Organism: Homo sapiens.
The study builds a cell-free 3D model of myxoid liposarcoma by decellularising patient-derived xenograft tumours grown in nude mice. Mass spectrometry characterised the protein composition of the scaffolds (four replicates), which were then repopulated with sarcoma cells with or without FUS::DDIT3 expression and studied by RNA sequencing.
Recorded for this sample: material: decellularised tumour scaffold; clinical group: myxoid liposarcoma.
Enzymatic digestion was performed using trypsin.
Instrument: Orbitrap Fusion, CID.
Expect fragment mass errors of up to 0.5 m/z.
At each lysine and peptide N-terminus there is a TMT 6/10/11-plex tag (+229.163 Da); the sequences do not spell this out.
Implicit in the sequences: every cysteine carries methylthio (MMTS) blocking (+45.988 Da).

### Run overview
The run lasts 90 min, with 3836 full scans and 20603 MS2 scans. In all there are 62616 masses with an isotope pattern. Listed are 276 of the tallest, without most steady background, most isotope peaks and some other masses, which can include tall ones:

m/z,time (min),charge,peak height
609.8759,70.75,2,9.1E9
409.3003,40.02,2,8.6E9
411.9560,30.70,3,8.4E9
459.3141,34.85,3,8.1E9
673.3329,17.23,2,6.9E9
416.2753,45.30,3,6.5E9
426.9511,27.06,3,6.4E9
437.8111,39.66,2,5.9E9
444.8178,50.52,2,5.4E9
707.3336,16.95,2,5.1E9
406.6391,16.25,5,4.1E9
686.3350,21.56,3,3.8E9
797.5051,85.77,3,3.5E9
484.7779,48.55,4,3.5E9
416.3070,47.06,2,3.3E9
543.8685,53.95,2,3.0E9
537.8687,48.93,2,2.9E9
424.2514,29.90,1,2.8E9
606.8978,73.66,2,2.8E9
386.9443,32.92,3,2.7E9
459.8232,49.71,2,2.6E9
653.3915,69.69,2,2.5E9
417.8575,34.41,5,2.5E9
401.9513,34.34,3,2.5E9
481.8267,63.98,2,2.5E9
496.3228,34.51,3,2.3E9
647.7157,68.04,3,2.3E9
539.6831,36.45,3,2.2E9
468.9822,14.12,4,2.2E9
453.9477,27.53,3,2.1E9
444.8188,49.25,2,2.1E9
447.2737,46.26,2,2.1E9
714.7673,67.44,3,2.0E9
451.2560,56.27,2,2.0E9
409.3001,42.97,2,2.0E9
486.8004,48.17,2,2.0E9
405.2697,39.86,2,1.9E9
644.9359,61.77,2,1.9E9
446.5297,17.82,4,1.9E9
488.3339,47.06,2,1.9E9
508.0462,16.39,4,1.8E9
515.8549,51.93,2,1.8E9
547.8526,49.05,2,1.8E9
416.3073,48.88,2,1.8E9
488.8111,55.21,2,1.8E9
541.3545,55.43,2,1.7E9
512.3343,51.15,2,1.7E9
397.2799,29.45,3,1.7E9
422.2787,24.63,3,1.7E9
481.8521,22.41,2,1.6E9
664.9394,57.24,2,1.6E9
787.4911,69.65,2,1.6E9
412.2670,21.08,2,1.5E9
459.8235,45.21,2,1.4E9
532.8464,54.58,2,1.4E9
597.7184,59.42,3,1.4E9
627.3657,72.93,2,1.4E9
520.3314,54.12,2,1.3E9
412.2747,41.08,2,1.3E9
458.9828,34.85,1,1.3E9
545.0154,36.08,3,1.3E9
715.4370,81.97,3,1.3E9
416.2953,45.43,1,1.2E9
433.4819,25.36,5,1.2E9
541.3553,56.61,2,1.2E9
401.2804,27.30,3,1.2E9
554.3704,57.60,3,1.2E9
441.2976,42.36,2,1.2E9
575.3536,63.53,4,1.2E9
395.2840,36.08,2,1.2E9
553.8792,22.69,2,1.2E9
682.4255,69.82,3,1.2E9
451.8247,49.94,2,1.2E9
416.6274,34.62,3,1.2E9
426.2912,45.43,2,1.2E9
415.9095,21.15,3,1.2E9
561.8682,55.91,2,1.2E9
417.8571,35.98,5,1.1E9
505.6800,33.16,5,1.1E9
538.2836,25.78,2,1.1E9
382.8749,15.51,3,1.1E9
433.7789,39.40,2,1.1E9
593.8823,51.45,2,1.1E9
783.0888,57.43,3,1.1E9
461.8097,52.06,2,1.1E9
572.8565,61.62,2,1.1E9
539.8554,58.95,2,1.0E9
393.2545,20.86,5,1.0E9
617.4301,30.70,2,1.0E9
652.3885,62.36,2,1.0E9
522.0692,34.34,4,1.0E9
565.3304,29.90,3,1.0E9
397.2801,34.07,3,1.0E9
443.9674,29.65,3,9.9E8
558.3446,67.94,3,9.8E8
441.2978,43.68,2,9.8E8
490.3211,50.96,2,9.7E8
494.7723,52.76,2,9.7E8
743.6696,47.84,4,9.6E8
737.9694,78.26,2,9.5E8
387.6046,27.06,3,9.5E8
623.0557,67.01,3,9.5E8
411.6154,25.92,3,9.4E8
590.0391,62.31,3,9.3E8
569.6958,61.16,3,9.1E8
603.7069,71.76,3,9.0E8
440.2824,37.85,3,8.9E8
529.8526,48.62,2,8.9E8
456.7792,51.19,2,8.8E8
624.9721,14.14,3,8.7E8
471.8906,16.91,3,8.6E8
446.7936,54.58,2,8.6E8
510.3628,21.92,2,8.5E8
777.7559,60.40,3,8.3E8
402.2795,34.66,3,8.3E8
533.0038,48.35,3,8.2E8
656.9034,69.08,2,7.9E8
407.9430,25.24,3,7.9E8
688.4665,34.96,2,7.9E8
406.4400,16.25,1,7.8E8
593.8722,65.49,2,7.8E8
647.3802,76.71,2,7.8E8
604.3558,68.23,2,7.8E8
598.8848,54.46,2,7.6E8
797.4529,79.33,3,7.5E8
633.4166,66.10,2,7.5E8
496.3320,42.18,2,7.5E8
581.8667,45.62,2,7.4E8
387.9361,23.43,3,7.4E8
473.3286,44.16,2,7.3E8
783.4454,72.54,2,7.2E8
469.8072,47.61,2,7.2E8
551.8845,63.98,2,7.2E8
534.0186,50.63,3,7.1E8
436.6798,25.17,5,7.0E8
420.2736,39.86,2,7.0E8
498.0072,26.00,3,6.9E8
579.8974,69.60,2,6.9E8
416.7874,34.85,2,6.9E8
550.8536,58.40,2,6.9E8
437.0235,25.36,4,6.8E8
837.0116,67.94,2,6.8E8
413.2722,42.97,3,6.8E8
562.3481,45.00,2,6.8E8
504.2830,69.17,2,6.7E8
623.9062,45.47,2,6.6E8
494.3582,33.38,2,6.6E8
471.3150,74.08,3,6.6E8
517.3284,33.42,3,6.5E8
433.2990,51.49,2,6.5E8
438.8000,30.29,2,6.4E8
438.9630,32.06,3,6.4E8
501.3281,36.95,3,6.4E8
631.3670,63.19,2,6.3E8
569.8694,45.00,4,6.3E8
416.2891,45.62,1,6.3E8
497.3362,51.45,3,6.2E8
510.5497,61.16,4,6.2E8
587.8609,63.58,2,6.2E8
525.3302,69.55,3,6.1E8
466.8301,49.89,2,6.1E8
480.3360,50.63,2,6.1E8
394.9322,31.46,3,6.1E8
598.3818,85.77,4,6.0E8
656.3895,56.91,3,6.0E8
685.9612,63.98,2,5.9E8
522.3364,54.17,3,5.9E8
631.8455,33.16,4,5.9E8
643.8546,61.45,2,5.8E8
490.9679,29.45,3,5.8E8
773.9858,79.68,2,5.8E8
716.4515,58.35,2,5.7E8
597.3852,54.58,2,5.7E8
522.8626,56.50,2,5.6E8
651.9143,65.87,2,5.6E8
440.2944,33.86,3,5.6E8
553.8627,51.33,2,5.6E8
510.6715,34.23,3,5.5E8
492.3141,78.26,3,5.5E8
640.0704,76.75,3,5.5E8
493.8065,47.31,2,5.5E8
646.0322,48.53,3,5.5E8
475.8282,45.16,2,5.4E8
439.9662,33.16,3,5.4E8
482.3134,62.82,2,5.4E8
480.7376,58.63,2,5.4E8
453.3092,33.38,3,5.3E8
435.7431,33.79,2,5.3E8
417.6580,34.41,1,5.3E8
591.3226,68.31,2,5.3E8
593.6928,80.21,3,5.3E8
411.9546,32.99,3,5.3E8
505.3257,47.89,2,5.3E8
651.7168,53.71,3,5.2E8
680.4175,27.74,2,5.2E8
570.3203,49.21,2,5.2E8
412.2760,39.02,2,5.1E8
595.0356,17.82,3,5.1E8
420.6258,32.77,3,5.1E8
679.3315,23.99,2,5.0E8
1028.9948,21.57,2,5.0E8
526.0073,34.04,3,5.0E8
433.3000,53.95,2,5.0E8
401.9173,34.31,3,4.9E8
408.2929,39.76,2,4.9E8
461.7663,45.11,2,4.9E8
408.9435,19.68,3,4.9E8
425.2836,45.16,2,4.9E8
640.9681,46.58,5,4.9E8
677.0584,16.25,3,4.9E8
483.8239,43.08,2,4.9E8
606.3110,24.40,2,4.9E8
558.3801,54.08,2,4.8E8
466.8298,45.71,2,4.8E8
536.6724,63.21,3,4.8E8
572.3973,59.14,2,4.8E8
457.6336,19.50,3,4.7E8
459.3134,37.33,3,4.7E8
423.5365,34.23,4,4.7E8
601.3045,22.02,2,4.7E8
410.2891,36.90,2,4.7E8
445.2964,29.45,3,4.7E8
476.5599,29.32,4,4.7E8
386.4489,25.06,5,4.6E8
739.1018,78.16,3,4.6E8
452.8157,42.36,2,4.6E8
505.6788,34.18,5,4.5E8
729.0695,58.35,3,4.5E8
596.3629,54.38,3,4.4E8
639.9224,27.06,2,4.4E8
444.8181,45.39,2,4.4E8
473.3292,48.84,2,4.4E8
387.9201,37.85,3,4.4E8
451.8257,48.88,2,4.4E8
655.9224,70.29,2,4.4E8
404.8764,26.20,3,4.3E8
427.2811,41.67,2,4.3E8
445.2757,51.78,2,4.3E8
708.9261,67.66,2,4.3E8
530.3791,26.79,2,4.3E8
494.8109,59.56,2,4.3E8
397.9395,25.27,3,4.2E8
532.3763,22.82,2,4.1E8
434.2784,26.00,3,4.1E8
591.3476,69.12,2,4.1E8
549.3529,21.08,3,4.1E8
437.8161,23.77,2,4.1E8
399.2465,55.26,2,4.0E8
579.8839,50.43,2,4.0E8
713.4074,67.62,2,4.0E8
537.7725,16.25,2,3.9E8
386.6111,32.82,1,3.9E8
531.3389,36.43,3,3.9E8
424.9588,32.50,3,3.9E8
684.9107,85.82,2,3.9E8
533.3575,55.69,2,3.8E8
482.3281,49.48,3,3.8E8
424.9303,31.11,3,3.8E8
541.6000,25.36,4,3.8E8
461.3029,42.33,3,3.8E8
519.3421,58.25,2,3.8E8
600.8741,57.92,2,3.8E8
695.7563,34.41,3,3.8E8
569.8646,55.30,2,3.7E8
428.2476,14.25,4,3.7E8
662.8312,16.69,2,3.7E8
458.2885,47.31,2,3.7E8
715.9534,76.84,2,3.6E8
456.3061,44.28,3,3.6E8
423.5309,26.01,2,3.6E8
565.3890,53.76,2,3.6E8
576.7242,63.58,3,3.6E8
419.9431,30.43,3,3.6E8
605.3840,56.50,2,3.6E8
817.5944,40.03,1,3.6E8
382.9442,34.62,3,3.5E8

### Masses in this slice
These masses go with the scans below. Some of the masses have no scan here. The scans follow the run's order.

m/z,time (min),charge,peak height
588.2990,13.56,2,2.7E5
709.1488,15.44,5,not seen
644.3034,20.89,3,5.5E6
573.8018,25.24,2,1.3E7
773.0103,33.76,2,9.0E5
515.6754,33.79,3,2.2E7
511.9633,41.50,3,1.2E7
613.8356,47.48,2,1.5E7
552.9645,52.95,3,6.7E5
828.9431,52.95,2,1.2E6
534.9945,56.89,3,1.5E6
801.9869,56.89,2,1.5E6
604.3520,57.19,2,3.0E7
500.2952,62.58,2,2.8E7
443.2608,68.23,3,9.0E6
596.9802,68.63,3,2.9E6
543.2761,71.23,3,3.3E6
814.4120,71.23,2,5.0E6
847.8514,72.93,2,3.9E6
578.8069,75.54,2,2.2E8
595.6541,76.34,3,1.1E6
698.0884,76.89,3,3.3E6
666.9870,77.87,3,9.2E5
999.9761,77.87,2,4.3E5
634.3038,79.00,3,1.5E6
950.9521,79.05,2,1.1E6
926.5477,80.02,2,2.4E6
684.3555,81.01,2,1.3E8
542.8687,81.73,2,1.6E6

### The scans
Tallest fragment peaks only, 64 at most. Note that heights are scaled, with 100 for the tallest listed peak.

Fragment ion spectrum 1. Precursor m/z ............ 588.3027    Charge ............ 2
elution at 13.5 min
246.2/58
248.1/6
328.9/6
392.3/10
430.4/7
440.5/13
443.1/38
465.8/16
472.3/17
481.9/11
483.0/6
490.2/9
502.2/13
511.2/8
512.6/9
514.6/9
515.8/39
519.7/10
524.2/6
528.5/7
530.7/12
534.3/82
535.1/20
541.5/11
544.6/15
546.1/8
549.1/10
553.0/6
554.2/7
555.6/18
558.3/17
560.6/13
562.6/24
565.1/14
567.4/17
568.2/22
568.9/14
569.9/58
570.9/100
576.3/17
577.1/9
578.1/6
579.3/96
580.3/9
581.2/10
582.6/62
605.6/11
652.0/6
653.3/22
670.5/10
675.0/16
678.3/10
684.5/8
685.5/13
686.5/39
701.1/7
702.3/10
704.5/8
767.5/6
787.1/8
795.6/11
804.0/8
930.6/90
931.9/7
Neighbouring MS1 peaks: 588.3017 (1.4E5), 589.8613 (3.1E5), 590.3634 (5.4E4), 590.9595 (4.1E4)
Peptide: NRADEDAR (prob. 70%)
What each peak is: y2 at 246.2 | a2 or y4-H2O at 472.3 | y4 at 490.2 | b3-NH3 at 554.2 | prec-H2O^2 at 579.3 | b4 at 686.5 | b6 at 930.6

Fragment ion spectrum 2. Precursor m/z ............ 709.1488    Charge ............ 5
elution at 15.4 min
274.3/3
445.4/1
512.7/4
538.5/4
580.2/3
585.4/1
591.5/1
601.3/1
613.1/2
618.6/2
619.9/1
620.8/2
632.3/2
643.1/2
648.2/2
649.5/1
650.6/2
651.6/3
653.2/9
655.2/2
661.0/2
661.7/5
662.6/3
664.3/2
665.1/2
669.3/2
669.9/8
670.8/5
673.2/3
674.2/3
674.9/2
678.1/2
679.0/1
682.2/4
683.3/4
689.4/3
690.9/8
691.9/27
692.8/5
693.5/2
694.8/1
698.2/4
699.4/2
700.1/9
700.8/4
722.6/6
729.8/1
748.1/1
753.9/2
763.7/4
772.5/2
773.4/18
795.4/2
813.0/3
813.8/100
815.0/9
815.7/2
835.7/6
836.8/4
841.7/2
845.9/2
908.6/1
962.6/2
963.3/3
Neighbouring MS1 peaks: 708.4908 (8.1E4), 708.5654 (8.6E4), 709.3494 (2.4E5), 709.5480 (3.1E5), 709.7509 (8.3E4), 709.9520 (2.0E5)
Peptide: not identified

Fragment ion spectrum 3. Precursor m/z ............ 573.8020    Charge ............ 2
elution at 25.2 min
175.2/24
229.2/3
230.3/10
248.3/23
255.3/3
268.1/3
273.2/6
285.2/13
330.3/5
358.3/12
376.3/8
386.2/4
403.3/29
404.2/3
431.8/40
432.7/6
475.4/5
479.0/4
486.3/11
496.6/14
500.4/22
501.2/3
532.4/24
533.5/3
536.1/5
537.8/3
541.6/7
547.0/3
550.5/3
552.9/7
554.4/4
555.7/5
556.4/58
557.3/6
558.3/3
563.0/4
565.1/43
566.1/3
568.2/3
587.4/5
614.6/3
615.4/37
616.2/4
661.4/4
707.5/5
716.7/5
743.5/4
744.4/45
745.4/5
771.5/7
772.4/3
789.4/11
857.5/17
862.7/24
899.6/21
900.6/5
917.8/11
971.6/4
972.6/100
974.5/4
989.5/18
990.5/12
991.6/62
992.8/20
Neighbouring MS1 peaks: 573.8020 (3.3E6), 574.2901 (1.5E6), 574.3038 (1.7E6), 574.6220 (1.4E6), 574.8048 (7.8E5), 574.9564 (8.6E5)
Peptide: QQEELDR (prob. 99%)
What each peak is: y1 at 175.2 | y2-NH3 at 273.2 | a1 at 330.3 | b1 at 358.3 | y3 at 403.3 | y3 isotope at 404.2 | b2 at 486.3 | y4 at 532.4 | y4 isotope at 533.5 | prec-H2O^2 at 565.1 | a3 at 587.4 | b3 at 615.4 | b3 isotope at 616.2 | y5 at 661.4 | b4 at 744.4 | b4 isotope at 745.4 | y6-H2O at 771.5 | y6 at 789.4 | b5 at 857.5 | b6 at 972.6

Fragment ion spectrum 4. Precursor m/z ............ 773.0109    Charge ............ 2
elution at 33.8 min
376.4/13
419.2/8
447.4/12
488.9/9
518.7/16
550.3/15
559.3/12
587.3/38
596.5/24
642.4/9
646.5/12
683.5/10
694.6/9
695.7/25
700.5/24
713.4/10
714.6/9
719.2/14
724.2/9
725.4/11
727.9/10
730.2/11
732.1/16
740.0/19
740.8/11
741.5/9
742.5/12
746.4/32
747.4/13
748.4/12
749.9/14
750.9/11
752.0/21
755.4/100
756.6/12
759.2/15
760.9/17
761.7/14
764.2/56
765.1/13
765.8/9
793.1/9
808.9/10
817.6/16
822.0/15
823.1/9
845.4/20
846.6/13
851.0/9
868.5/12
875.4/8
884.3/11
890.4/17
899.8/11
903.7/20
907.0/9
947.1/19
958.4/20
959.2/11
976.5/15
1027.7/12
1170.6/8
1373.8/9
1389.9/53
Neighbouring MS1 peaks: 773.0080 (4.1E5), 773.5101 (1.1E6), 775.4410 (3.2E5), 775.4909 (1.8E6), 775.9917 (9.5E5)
Peptide: KIAQQAAK (prob. 98%)
What each peak is: a1 at 559.3 | b1 at 587.3 | y4 at 646.5 | b2 at 700.5 | prec-H2O^2 at 764.2 | y6 at 845.4 | y7 at 958.4 | b5 at 1027.7

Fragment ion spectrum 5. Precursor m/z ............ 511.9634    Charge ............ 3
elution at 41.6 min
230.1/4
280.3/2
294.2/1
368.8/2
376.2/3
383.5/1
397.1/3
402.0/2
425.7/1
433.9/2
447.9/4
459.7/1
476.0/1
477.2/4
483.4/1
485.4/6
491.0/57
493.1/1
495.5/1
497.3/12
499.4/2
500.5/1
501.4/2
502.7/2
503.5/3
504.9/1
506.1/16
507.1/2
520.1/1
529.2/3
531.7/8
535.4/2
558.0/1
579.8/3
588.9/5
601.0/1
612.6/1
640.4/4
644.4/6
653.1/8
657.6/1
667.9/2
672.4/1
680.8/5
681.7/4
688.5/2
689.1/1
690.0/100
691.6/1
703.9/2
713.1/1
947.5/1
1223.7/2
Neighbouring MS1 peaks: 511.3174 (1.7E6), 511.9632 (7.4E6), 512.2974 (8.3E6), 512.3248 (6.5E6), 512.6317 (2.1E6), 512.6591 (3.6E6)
Peptide: KCGTYTK (prob. 90%)
What each peak is: b2^2 at 368.8 | y1 at 376.2 | b3^2 at 397.1 | b4^2 at 447.9 | y2 at 477.2 | prec-H2O^3 at 506.1 | b5^2 at 529.2 | b6^2 at 579.8 | y3 at 640.4

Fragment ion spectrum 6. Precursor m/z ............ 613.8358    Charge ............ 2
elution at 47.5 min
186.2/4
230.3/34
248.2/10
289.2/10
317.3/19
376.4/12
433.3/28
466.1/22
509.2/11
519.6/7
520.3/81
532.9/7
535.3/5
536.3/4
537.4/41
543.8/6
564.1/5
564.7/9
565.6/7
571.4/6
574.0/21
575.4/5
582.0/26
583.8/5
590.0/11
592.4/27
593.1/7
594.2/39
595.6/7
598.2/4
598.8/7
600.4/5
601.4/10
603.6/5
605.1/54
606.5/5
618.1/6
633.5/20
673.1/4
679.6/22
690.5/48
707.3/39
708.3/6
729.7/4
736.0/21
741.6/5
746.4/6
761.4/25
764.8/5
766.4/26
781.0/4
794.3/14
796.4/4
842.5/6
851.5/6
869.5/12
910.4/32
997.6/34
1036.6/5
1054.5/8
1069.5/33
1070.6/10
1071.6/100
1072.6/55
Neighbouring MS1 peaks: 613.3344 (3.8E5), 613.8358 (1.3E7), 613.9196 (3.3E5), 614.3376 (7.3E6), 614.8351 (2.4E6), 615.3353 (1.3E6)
Peptide: SCAGISGK (prob. 99%)
What each peak is: a1 at 289.2 | y4^2 or b1 at 317.3 | y1 at 376.4 | y2 at 433.3 | b2 at 466.1 | a3 at 509.2 | y3 at 520.3 | b3 at 537.4 | b4 at 594.2 | prec-H2O^2 at 605.1 | y4 at 633.5 | y5 at 690.5 | b5 at 707.3 | b5 isotope at 708.3 | y6 at 761.4 | b6 at 794.3 | y7 at 910.4

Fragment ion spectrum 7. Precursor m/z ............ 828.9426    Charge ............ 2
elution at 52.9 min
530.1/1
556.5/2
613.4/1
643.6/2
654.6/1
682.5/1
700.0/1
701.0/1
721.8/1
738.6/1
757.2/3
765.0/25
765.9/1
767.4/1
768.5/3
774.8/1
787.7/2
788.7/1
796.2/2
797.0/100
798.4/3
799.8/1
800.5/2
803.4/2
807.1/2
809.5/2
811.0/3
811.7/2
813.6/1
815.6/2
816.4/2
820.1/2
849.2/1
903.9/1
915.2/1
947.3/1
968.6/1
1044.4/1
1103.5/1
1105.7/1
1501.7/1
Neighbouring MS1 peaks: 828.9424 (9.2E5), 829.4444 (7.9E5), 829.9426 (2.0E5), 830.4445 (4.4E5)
Peptide: GVGLGPGPM(+15.99)GLM(+15.99)GPR (prob. 90%)
What each peak is: b4 at 556.5

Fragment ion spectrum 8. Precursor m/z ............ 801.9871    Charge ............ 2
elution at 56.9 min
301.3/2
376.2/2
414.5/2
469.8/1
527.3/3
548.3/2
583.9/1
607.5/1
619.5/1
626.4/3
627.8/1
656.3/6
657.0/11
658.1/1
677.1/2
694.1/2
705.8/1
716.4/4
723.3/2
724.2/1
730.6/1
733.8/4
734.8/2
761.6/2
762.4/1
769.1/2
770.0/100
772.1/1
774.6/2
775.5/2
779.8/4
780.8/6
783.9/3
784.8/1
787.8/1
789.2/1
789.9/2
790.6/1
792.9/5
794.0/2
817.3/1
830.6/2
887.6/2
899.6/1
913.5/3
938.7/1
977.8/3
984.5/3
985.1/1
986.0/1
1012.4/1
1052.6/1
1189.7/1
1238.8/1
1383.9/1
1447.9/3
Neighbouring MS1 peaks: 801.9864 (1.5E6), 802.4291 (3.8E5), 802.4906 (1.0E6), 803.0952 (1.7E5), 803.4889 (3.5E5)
Peptide: AILVM(+15.99)NPATAK (prob. 90%)
What each peak is: y1 at 376.2 | b2 at 414.5 | b3 at 527.3 | y3 at 548.3 | b4 at 626.4 | y5 at 716.4 | prec-H2O^2 at 792.9 | y6 at 830.6 | b6 at 887.6 | b7 at 984.5

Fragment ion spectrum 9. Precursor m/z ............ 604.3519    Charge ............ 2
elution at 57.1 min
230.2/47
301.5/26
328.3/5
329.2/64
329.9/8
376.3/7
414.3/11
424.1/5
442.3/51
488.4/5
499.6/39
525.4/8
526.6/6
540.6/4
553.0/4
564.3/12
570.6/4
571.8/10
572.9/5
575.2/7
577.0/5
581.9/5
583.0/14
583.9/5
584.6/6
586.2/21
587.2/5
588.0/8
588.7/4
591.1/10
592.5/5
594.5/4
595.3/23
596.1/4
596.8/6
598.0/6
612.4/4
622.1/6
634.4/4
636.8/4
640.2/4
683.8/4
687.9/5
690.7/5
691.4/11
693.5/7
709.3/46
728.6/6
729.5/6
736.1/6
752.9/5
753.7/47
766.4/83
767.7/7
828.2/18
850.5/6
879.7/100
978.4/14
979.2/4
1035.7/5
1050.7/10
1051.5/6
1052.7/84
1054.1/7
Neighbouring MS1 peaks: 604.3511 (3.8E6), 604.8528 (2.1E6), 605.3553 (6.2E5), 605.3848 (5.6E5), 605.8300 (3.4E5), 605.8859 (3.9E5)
Peptide: VLGPSCK (prob. 99%)
What each peak is: a1 at 301.5 | b1 at 329.2 | y1 at 376.3 | a2 at 414.3 | b2 at 442.3 | b3 at 499.6 | y2 at 525.4 | y3 at 612.4 | y4-H2O at 691.4 | y4 at 709.3 | y5 at 766.4 | y6 at 879.7

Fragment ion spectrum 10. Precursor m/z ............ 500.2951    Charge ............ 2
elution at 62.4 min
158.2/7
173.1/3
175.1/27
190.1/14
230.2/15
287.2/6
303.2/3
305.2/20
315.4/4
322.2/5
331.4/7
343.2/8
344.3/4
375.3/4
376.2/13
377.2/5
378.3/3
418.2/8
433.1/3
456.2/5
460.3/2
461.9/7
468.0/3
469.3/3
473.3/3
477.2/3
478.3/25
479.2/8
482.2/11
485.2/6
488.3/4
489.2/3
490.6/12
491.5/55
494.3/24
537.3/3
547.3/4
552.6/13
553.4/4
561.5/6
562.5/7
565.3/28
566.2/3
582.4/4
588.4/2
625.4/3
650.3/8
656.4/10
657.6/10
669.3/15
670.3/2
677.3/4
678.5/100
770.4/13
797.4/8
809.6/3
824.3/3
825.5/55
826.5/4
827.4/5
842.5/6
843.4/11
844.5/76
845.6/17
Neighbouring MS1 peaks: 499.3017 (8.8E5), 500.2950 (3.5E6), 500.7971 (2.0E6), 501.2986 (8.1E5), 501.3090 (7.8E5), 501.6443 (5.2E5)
Peptide: not identified

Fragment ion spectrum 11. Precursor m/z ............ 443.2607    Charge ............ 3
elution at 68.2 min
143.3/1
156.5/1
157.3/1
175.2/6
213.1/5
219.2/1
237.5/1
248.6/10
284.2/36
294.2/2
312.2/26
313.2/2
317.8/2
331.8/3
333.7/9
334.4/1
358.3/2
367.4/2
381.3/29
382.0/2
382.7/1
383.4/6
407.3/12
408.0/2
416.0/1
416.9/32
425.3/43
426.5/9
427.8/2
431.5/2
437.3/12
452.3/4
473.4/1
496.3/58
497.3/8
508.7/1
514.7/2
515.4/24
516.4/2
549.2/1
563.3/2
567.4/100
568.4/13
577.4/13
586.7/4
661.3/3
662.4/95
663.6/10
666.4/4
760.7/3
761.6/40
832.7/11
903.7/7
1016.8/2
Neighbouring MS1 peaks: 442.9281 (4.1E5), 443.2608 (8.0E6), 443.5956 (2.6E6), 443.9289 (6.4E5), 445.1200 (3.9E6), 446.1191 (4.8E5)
Peptide: LGDFVAALHR (prob. 99%)
What each peak is: y1 at 175.2 | y3^2 at 213.1 | y4^2 at 248.6 | y5^2 at 284.2 | y2 at 312.2 | b4^2 at 331.8 | y6^2 at 333.7 | b5^2 at 381.3 | y7^2 or y3-H2O at 407.3 | b6^2 at 416.9 | y3 at 425.3 | y3 isotope at 426.5 | prec-H2O^3 at 437.3 | b7^2 at 452.3 | y4 at 496.3 | b3 at 515.4 | b3 isotope at 516.4 | y5 at 567.4 | y5 isotope at 568.4 | b9^2 at 577.4 | b4 at 662.4 | y6 at 666.4 | b5 at 761.6 | b6 at 832.7 | b7 at 903.7 | b8 at 1016.8

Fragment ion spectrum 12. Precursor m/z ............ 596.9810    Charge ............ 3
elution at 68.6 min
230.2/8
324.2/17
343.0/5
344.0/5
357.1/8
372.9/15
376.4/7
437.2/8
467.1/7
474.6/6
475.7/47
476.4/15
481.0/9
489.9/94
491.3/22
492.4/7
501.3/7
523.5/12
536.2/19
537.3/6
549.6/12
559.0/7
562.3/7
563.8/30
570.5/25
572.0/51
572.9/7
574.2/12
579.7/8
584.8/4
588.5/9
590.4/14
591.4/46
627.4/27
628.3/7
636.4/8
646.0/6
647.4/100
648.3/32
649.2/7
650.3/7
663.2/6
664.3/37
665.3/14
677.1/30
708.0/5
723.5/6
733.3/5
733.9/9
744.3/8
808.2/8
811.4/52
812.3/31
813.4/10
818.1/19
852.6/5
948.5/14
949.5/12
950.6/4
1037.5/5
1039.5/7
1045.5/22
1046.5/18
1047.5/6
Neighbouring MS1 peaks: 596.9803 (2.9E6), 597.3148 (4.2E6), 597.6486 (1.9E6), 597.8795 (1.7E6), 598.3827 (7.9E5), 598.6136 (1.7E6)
Peptide: NFVGPPHFQVICR (prob. 99%)
What each peak is: y2 at 324.2 | b5^2 at 372.9 | y3 at 437.2 | b7-H2O^2 at 481.0 | b7^2 at 489.9 | b2 at 491.3 | b2 isotope at 492.4 | y8^2 at 523.5 | y4 at 536.2 | y4 isotope at 537.3 | b8^2 at 563.8 | y9^2 at 572.0 | b3 at 590.4 | prec-H2O^3 at 591.4 | b9^2 at 627.4 | b4 at 647.4 | b4 isotope at 648.3 | y5 at 664.3 | y5 isotope at 665.3 | b10^2 at 677.1 | y12^2 at 723.5 | b5 at 744.3 | b12^2 at 808.2 | y6 at 811.4 | y6 isotope at 812.3 | y7 at 948.5 | y8 at 1045.5 | y8 isotope at 1046.5

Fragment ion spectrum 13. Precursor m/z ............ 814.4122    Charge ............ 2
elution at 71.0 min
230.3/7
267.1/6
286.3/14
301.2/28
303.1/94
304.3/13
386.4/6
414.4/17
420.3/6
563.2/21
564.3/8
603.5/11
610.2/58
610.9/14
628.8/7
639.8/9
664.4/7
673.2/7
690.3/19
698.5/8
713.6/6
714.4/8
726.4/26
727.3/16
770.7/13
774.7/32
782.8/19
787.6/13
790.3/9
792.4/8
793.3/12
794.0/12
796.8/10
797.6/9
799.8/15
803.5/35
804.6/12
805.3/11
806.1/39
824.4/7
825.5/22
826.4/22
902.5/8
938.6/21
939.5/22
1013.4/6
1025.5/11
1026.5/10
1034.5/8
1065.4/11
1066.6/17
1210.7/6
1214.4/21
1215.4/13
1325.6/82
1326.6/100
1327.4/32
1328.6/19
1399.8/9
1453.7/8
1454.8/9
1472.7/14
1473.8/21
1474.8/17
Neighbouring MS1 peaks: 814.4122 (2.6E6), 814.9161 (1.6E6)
Peptide: ALCYVISGQDQR (prob. 99%)
What each peak is: b1 at 301.2 | y2 at 303.1 | a2 at 386.4 | b2 at 414.4 | b3 at 563.2 | b3 isotope at 564.3 | y5 at 603.5 | y11^2 at 664.4 | y6-NH3 at 673.2 | y6 at 690.3 | a4 at 698.5 | b4 at 726.4 | b4 isotope at 727.3 | y7 at 803.5 | y7 isotope at 804.6 | prec-H2O^2 at 805.3 | b5 at 825.5 | y8 at 902.5 | b6 at 938.6 | b7 at 1025.5 | y9 at 1065.4 | b9 at 1210.7 | y10 at 1214.4 | y10 isotope at 1215.4 | b10 at 1325.6 | b11 at 1453.7 | b11 isotope at 1454.8

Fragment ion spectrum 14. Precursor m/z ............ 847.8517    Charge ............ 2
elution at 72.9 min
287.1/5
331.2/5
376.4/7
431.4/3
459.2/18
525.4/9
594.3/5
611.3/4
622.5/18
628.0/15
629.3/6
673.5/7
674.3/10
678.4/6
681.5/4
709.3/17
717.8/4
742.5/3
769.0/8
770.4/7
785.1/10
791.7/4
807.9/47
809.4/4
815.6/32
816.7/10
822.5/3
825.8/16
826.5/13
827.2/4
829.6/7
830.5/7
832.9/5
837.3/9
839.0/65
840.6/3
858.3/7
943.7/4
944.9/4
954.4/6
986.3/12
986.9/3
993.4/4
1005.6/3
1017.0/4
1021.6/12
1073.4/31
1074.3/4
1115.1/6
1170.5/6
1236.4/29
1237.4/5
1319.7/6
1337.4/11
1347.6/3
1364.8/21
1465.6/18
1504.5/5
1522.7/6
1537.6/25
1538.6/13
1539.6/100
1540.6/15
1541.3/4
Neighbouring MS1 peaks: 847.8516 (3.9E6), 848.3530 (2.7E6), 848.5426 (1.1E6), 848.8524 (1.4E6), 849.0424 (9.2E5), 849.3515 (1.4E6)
Peptide: TQYSCYCCK (prob. 99%)
What each peak is: b1 at 331.2 | y1 at 376.4 | a2 at 431.4 | b2 at 459.2 | y2 at 525.4 | a3 at 594.3 | b3 at 622.5 | y3 at 674.3 | b4 at 709.3 | y4 at 837.3 | prec-H2O^2 at 839.0 | b5-H2O at 840.6 | b5 at 858.3 | y5 at 986.3 | a6 at 993.4 | b6 at 1021.6 | y6 at 1073.4 | y6 isotope at 1074.3 | b7 at 1170.5 | y7 at 1236.4 | y7 isotope at 1237.4 | y8-NH3 at 1347.6

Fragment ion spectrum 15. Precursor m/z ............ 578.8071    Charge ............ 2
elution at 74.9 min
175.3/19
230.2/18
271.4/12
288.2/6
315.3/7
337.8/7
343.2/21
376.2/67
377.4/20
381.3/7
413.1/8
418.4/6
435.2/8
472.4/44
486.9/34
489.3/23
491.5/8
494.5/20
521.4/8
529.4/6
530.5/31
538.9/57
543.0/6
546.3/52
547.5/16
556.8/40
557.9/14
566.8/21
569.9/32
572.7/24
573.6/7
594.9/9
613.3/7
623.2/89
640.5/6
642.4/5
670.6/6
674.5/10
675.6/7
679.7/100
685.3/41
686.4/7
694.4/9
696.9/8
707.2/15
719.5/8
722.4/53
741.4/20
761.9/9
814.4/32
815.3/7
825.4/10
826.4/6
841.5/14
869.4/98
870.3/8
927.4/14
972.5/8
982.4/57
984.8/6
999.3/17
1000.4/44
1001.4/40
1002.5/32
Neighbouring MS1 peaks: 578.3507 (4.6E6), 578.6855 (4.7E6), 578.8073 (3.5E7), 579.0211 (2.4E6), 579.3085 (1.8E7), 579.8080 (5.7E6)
Peptide: LETCFLR (prob. 98%)
What each peak is: y1 at 175.3 | y2 at 288.2 | a1 at 315.3 | b1 at 343.2 | y3-NH3 at 418.4 | y3 at 435.2 | b2 at 472.4 | prec-H2O^2 at 569.9 | y5 at 685.3 | y5 isotope at 686.4 | a4 at 694.4 | b4 at 722.4 | y6 at 814.4 | y6 isotope at 815.3 | b5 at 869.4 | b5 isotope at 870.3 | b6 at 982.4

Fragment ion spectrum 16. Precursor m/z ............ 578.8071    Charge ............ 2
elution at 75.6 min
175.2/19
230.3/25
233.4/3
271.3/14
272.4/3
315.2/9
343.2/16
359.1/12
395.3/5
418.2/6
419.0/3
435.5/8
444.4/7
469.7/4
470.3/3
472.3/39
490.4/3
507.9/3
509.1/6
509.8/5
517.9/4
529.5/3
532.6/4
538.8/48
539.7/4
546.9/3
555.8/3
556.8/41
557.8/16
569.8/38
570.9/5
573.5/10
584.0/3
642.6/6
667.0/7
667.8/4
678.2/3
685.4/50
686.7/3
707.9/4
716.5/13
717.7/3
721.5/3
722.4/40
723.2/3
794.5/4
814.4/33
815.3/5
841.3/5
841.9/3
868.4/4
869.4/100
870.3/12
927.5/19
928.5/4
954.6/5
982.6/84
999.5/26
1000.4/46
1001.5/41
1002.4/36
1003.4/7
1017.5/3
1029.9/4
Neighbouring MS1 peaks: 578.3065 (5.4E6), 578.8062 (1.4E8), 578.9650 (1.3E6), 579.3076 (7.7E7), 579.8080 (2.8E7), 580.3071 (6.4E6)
Same precursor as scan 15. The peaks in common include scan 15's b2, b4, b5, b6, y1, y3, y5 and y6.
Peptide: LETCFLR (prob. 99%)
What each peak is: y1 at 175.2 | y2-NH3 at 271.3 | a1 at 315.2 | b1 at 343.2 | y3 at 435.5 | a2 at 444.4 | b2 at 472.3 | prec-H2O^2 at 569.8 | b3 at 573.5 | y5 at 685.4 | b4 at 722.4 | b4 isotope at 723.2 | y6 at 814.4 | y6 isotope at 815.3 | b5 at 869.4 | b5 isotope at 870.3 | a6 at 954.6 | b6 at 982.6

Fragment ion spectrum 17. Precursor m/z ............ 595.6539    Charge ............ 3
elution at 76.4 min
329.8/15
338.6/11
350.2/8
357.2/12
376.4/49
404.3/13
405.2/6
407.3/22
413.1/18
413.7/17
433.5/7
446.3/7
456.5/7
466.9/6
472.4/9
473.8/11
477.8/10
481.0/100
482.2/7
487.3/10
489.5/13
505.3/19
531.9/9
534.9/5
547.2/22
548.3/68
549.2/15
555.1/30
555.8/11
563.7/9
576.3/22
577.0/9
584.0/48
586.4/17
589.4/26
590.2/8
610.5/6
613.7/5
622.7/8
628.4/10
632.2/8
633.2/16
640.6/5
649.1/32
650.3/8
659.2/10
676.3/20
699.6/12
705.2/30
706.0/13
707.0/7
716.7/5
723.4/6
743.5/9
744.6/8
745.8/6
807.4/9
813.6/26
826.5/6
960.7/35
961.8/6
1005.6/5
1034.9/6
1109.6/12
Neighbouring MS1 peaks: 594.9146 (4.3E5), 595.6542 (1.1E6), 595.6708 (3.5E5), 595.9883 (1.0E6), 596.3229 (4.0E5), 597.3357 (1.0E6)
Peptide: LITAANFCQN(+0.98)GK (prob. 85%)
What each peak is: y1 at 376.4 | b6^2 at 407.3 | y2 at 433.5 | b2 at 456.5 | b7^2 at 481.0 | y3 at 548.3 | y3 isotope at 549.2 | b4 at 628.4 | y4 at 676.3 | b5 at 699.6 | b11^2 at 705.2 | y5-H2O at 807.4 | b6 at 813.6 | b7 at 960.7 | b7 isotope at 961.8 | b8 at 1109.6

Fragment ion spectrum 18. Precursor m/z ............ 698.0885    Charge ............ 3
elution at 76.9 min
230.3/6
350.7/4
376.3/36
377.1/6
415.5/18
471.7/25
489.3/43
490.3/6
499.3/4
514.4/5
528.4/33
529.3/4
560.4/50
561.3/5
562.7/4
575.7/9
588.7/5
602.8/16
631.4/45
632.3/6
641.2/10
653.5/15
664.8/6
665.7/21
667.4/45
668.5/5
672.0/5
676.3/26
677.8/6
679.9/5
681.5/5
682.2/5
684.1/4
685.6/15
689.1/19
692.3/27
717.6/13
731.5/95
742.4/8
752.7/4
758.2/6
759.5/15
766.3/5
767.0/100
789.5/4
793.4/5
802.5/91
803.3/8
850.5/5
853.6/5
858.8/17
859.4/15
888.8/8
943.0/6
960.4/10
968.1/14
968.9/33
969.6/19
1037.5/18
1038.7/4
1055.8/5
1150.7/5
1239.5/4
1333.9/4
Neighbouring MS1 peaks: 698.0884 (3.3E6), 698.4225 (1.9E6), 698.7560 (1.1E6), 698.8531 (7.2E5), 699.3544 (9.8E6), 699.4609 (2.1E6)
Peptide: LKEIICEQAAIK (prob. 99%)
What each peak is: b2^2 at 350.7 | y1 at 376.3 | y1 isotope at 377.1 | b3^2 at 415.5 | b4^2 at 471.7 | y2 at 489.3 | y2 isotope at 490.3 | b5^2 at 528.4 | y3 at 560.4 | y3 isotope at 561.3 | y8^2 at 575.7 | b6^2 at 602.8 | y4 at 631.4 | b7^2 at 667.4 | prec-H2O^3 at 692.3 | b8^2 at 731.5 | y5-NH3 at 742.4 | y5 at 759.5 | b9^2 at 767.0 | b10-H2O^2 at 793.4 | b10^2 at 802.5 | b11^2 at 858.8 | y7 at 1037.5 | b5 at 1055.8 | y8 at 1150.7

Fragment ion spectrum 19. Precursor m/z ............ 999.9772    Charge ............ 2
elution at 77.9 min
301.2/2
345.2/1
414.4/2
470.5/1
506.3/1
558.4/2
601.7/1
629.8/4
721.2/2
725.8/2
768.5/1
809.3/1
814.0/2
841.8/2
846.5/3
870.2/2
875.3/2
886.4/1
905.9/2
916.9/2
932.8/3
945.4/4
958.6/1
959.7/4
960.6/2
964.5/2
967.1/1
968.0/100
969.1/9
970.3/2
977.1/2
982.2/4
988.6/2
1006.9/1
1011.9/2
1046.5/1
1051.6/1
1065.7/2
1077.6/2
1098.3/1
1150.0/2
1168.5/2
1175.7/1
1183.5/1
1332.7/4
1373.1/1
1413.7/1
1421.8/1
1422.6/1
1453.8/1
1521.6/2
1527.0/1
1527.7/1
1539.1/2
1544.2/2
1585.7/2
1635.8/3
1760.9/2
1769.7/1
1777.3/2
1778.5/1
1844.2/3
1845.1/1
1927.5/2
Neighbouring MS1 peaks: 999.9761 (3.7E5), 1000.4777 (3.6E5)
Peptide: ALSGYCGFM(+15.99)AANLYAR (prob. 90%)
What each peak is: b4 at 558.4

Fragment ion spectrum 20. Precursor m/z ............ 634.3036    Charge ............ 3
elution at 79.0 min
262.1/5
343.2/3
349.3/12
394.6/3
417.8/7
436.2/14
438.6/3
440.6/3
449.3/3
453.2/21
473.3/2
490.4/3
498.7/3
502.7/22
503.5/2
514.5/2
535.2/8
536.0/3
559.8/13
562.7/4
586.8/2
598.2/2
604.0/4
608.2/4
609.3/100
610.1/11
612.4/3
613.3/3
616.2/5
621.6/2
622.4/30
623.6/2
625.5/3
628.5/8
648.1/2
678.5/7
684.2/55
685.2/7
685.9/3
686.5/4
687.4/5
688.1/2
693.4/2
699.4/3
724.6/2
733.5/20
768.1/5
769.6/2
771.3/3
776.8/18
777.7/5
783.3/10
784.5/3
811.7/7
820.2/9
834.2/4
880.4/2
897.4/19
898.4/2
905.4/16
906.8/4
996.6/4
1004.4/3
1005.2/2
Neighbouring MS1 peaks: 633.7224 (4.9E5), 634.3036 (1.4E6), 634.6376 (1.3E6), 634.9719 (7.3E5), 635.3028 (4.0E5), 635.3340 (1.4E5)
Peptide: LCEGVGAVNVCVSSSR (prob. 99%)
What each peak is: y2 at 262.1 | b1 at 343.2 | y3 at 349.3 | y4 at 436.2 | y8^2 at 449.3 | b7^2 at 453.2 | b8^2 at 502.7 | y5 at 535.2 | y5 isotope at 536.0 | b9^2 at 559.8 | y11^2 at 562.7 | b10^2 at 609.3 | y12^2 at 612.4 | y6 at 684.2 | y6 isotope at 685.2 | b12^2 at 733.5 | b13^2 at 776.8 | y7 at 783.3 | b14^2 at 820.2 | y8 at 897.4 | y8 isotope at 898.4 | b7 at 905.4 | y9 at 996.6 | b8 at 1004.4

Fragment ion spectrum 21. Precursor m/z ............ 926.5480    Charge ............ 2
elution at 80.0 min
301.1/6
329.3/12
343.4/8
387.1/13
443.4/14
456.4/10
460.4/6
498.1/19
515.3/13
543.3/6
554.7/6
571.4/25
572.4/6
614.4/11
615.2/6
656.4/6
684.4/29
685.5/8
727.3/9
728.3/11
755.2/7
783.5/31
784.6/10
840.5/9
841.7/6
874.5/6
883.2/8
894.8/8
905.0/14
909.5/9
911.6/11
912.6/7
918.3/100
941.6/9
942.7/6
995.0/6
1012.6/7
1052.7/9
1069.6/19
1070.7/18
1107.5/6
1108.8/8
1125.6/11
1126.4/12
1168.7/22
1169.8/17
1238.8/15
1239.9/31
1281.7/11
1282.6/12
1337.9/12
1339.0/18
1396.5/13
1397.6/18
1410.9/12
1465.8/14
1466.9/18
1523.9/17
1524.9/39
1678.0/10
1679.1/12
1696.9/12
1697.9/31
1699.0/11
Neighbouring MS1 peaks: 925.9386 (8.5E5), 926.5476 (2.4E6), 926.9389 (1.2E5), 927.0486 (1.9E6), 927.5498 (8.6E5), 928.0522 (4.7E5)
Peptide: VNQLVQTLIVQPDR (prob. 99%)
What each peak is: a1 at 301.1 | b1 at 329.3 | y3 at 387.1 | b2 at 443.4 | y4 at 515.3 | a3 at 543.3 | b3 at 571.4 | b3 isotope at 572.4 | y5 at 614.4 | a4 at 656.4 | b4 at 684.4 | b4 isotope at 685.5 | y6 at 727.3 | b5 at 783.5 | b5 isotope at 784.6 | y7 at 840.5 | b6 at 911.6 | b6 isotope at 912.6 | y8 at 941.6 | y8 isotope at 942.7 | b7 at 1012.6 | y9 at 1069.6 | b8-NH3 at 1108.8 | y10 at 1168.7 | y10 isotope at 1169.8 | b9 at 1238.8 | y11 at 1281.7 | b10 at 1337.9 | b11 at 1465.8 | y13 at 1523.9 | b13 at 1678.0 | b13 isotope at 1679.1

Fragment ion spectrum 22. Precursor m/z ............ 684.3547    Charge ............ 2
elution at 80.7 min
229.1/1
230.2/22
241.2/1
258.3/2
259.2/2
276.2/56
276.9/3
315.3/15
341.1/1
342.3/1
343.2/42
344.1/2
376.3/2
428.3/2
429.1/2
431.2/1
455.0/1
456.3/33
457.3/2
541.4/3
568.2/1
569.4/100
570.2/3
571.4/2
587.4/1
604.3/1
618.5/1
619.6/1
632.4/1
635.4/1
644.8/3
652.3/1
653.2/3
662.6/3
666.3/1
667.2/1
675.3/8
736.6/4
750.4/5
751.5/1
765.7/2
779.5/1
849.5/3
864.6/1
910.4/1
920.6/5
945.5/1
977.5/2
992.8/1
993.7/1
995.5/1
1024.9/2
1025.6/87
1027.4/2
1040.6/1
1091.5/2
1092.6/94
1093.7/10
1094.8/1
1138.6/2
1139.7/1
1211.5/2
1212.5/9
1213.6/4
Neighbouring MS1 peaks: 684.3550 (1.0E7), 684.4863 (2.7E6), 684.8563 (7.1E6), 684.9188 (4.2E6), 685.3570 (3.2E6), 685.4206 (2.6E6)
Peptide: IPCFLAGDTR (prob. 99%)
What each peak is: y2-NH3 at 259.2 | y2 at 276.2 | a1 at 315.3 | b1 at 343.2 | prec-H2O^2 at 675.3 | b4 at 736.6 | b5 at 849.5 | b6 at 920.6 | y9 at 1025.6 | b8 at 1092.6 | b8 isotope at 1093.7

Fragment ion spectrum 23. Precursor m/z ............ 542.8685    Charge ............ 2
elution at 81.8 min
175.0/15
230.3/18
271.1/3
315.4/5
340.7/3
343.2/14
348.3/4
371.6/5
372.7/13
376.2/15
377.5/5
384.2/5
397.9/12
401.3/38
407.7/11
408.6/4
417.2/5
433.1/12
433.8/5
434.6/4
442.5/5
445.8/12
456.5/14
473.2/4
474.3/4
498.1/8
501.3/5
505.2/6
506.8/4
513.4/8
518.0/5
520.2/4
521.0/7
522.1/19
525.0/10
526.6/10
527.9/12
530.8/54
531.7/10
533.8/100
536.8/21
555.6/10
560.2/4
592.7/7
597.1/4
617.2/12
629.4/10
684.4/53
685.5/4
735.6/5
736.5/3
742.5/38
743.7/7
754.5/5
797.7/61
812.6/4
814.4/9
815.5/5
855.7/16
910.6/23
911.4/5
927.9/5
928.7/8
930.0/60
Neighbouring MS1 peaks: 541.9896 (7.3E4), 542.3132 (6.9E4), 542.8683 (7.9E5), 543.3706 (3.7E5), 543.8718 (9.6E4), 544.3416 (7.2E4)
Peptide: LLVELIR (prob. 50%); or ILVELLR (prob. 50%)
What each peak is under the best match: y1 at 175.0 | y2-NH3 at 271.1 | b1 at 343.2 | y3-NH3 at 384.2 | y3 at 401.3 | b2 at 456.5 | prec-H2O^2 at 533.8 | b3 at 555.6 | y5 at 629.4 | b4 at 684.4 | b4 isotope at 685.5 | y6 at 742.5 | y6 isotope at 743.7 | b5 at 797.7 | b6 at 910.6

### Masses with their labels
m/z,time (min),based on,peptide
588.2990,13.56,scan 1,NRADEDAR (uncertain)
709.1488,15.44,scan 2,unknown
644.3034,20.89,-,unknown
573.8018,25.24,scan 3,QQEELDR
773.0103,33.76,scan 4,KIAQQAAK
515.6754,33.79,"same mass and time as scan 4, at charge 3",KIAQQAAK
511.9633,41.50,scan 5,KCGTYTK
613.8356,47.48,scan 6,SCAGISGK
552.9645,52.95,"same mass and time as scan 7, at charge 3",GVGLGPGPM(+15.99)GLM(+15.99)GPR
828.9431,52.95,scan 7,GVGLGPGPM(+15.99)GLM(+15.99)GPR
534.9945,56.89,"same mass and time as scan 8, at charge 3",AILVM(+15.99)NPATAK
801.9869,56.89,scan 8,AILVM(+15.99)NPATAK
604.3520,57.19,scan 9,VLGPSCK
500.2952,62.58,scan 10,unknown
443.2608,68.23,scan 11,LGDFVAALHR
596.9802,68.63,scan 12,NFVGPPHFQVICR
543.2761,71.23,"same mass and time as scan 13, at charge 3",ALCYVISGQDQR
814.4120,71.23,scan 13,ALCYVISGQDQR
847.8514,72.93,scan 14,TQYSCYCCK
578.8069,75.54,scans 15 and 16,LETCFLR
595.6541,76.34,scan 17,LITAANFCQN(+0.98)GK
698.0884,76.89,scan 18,LKEIICEQAAIK
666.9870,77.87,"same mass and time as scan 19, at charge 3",ALSGYCGFM(+15.99)AANLYAR
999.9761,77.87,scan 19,ALSGYCGFM(+15.99)AANLYAR
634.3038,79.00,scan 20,LCEGVGAVNVCVSSSR
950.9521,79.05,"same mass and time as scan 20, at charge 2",LCEGVGAVNVCVSSSR
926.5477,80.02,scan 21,VNQLVQTLIVQPDR
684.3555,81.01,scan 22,IPCFLAGDTR
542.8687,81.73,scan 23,LLVELIR (I or L uncertain)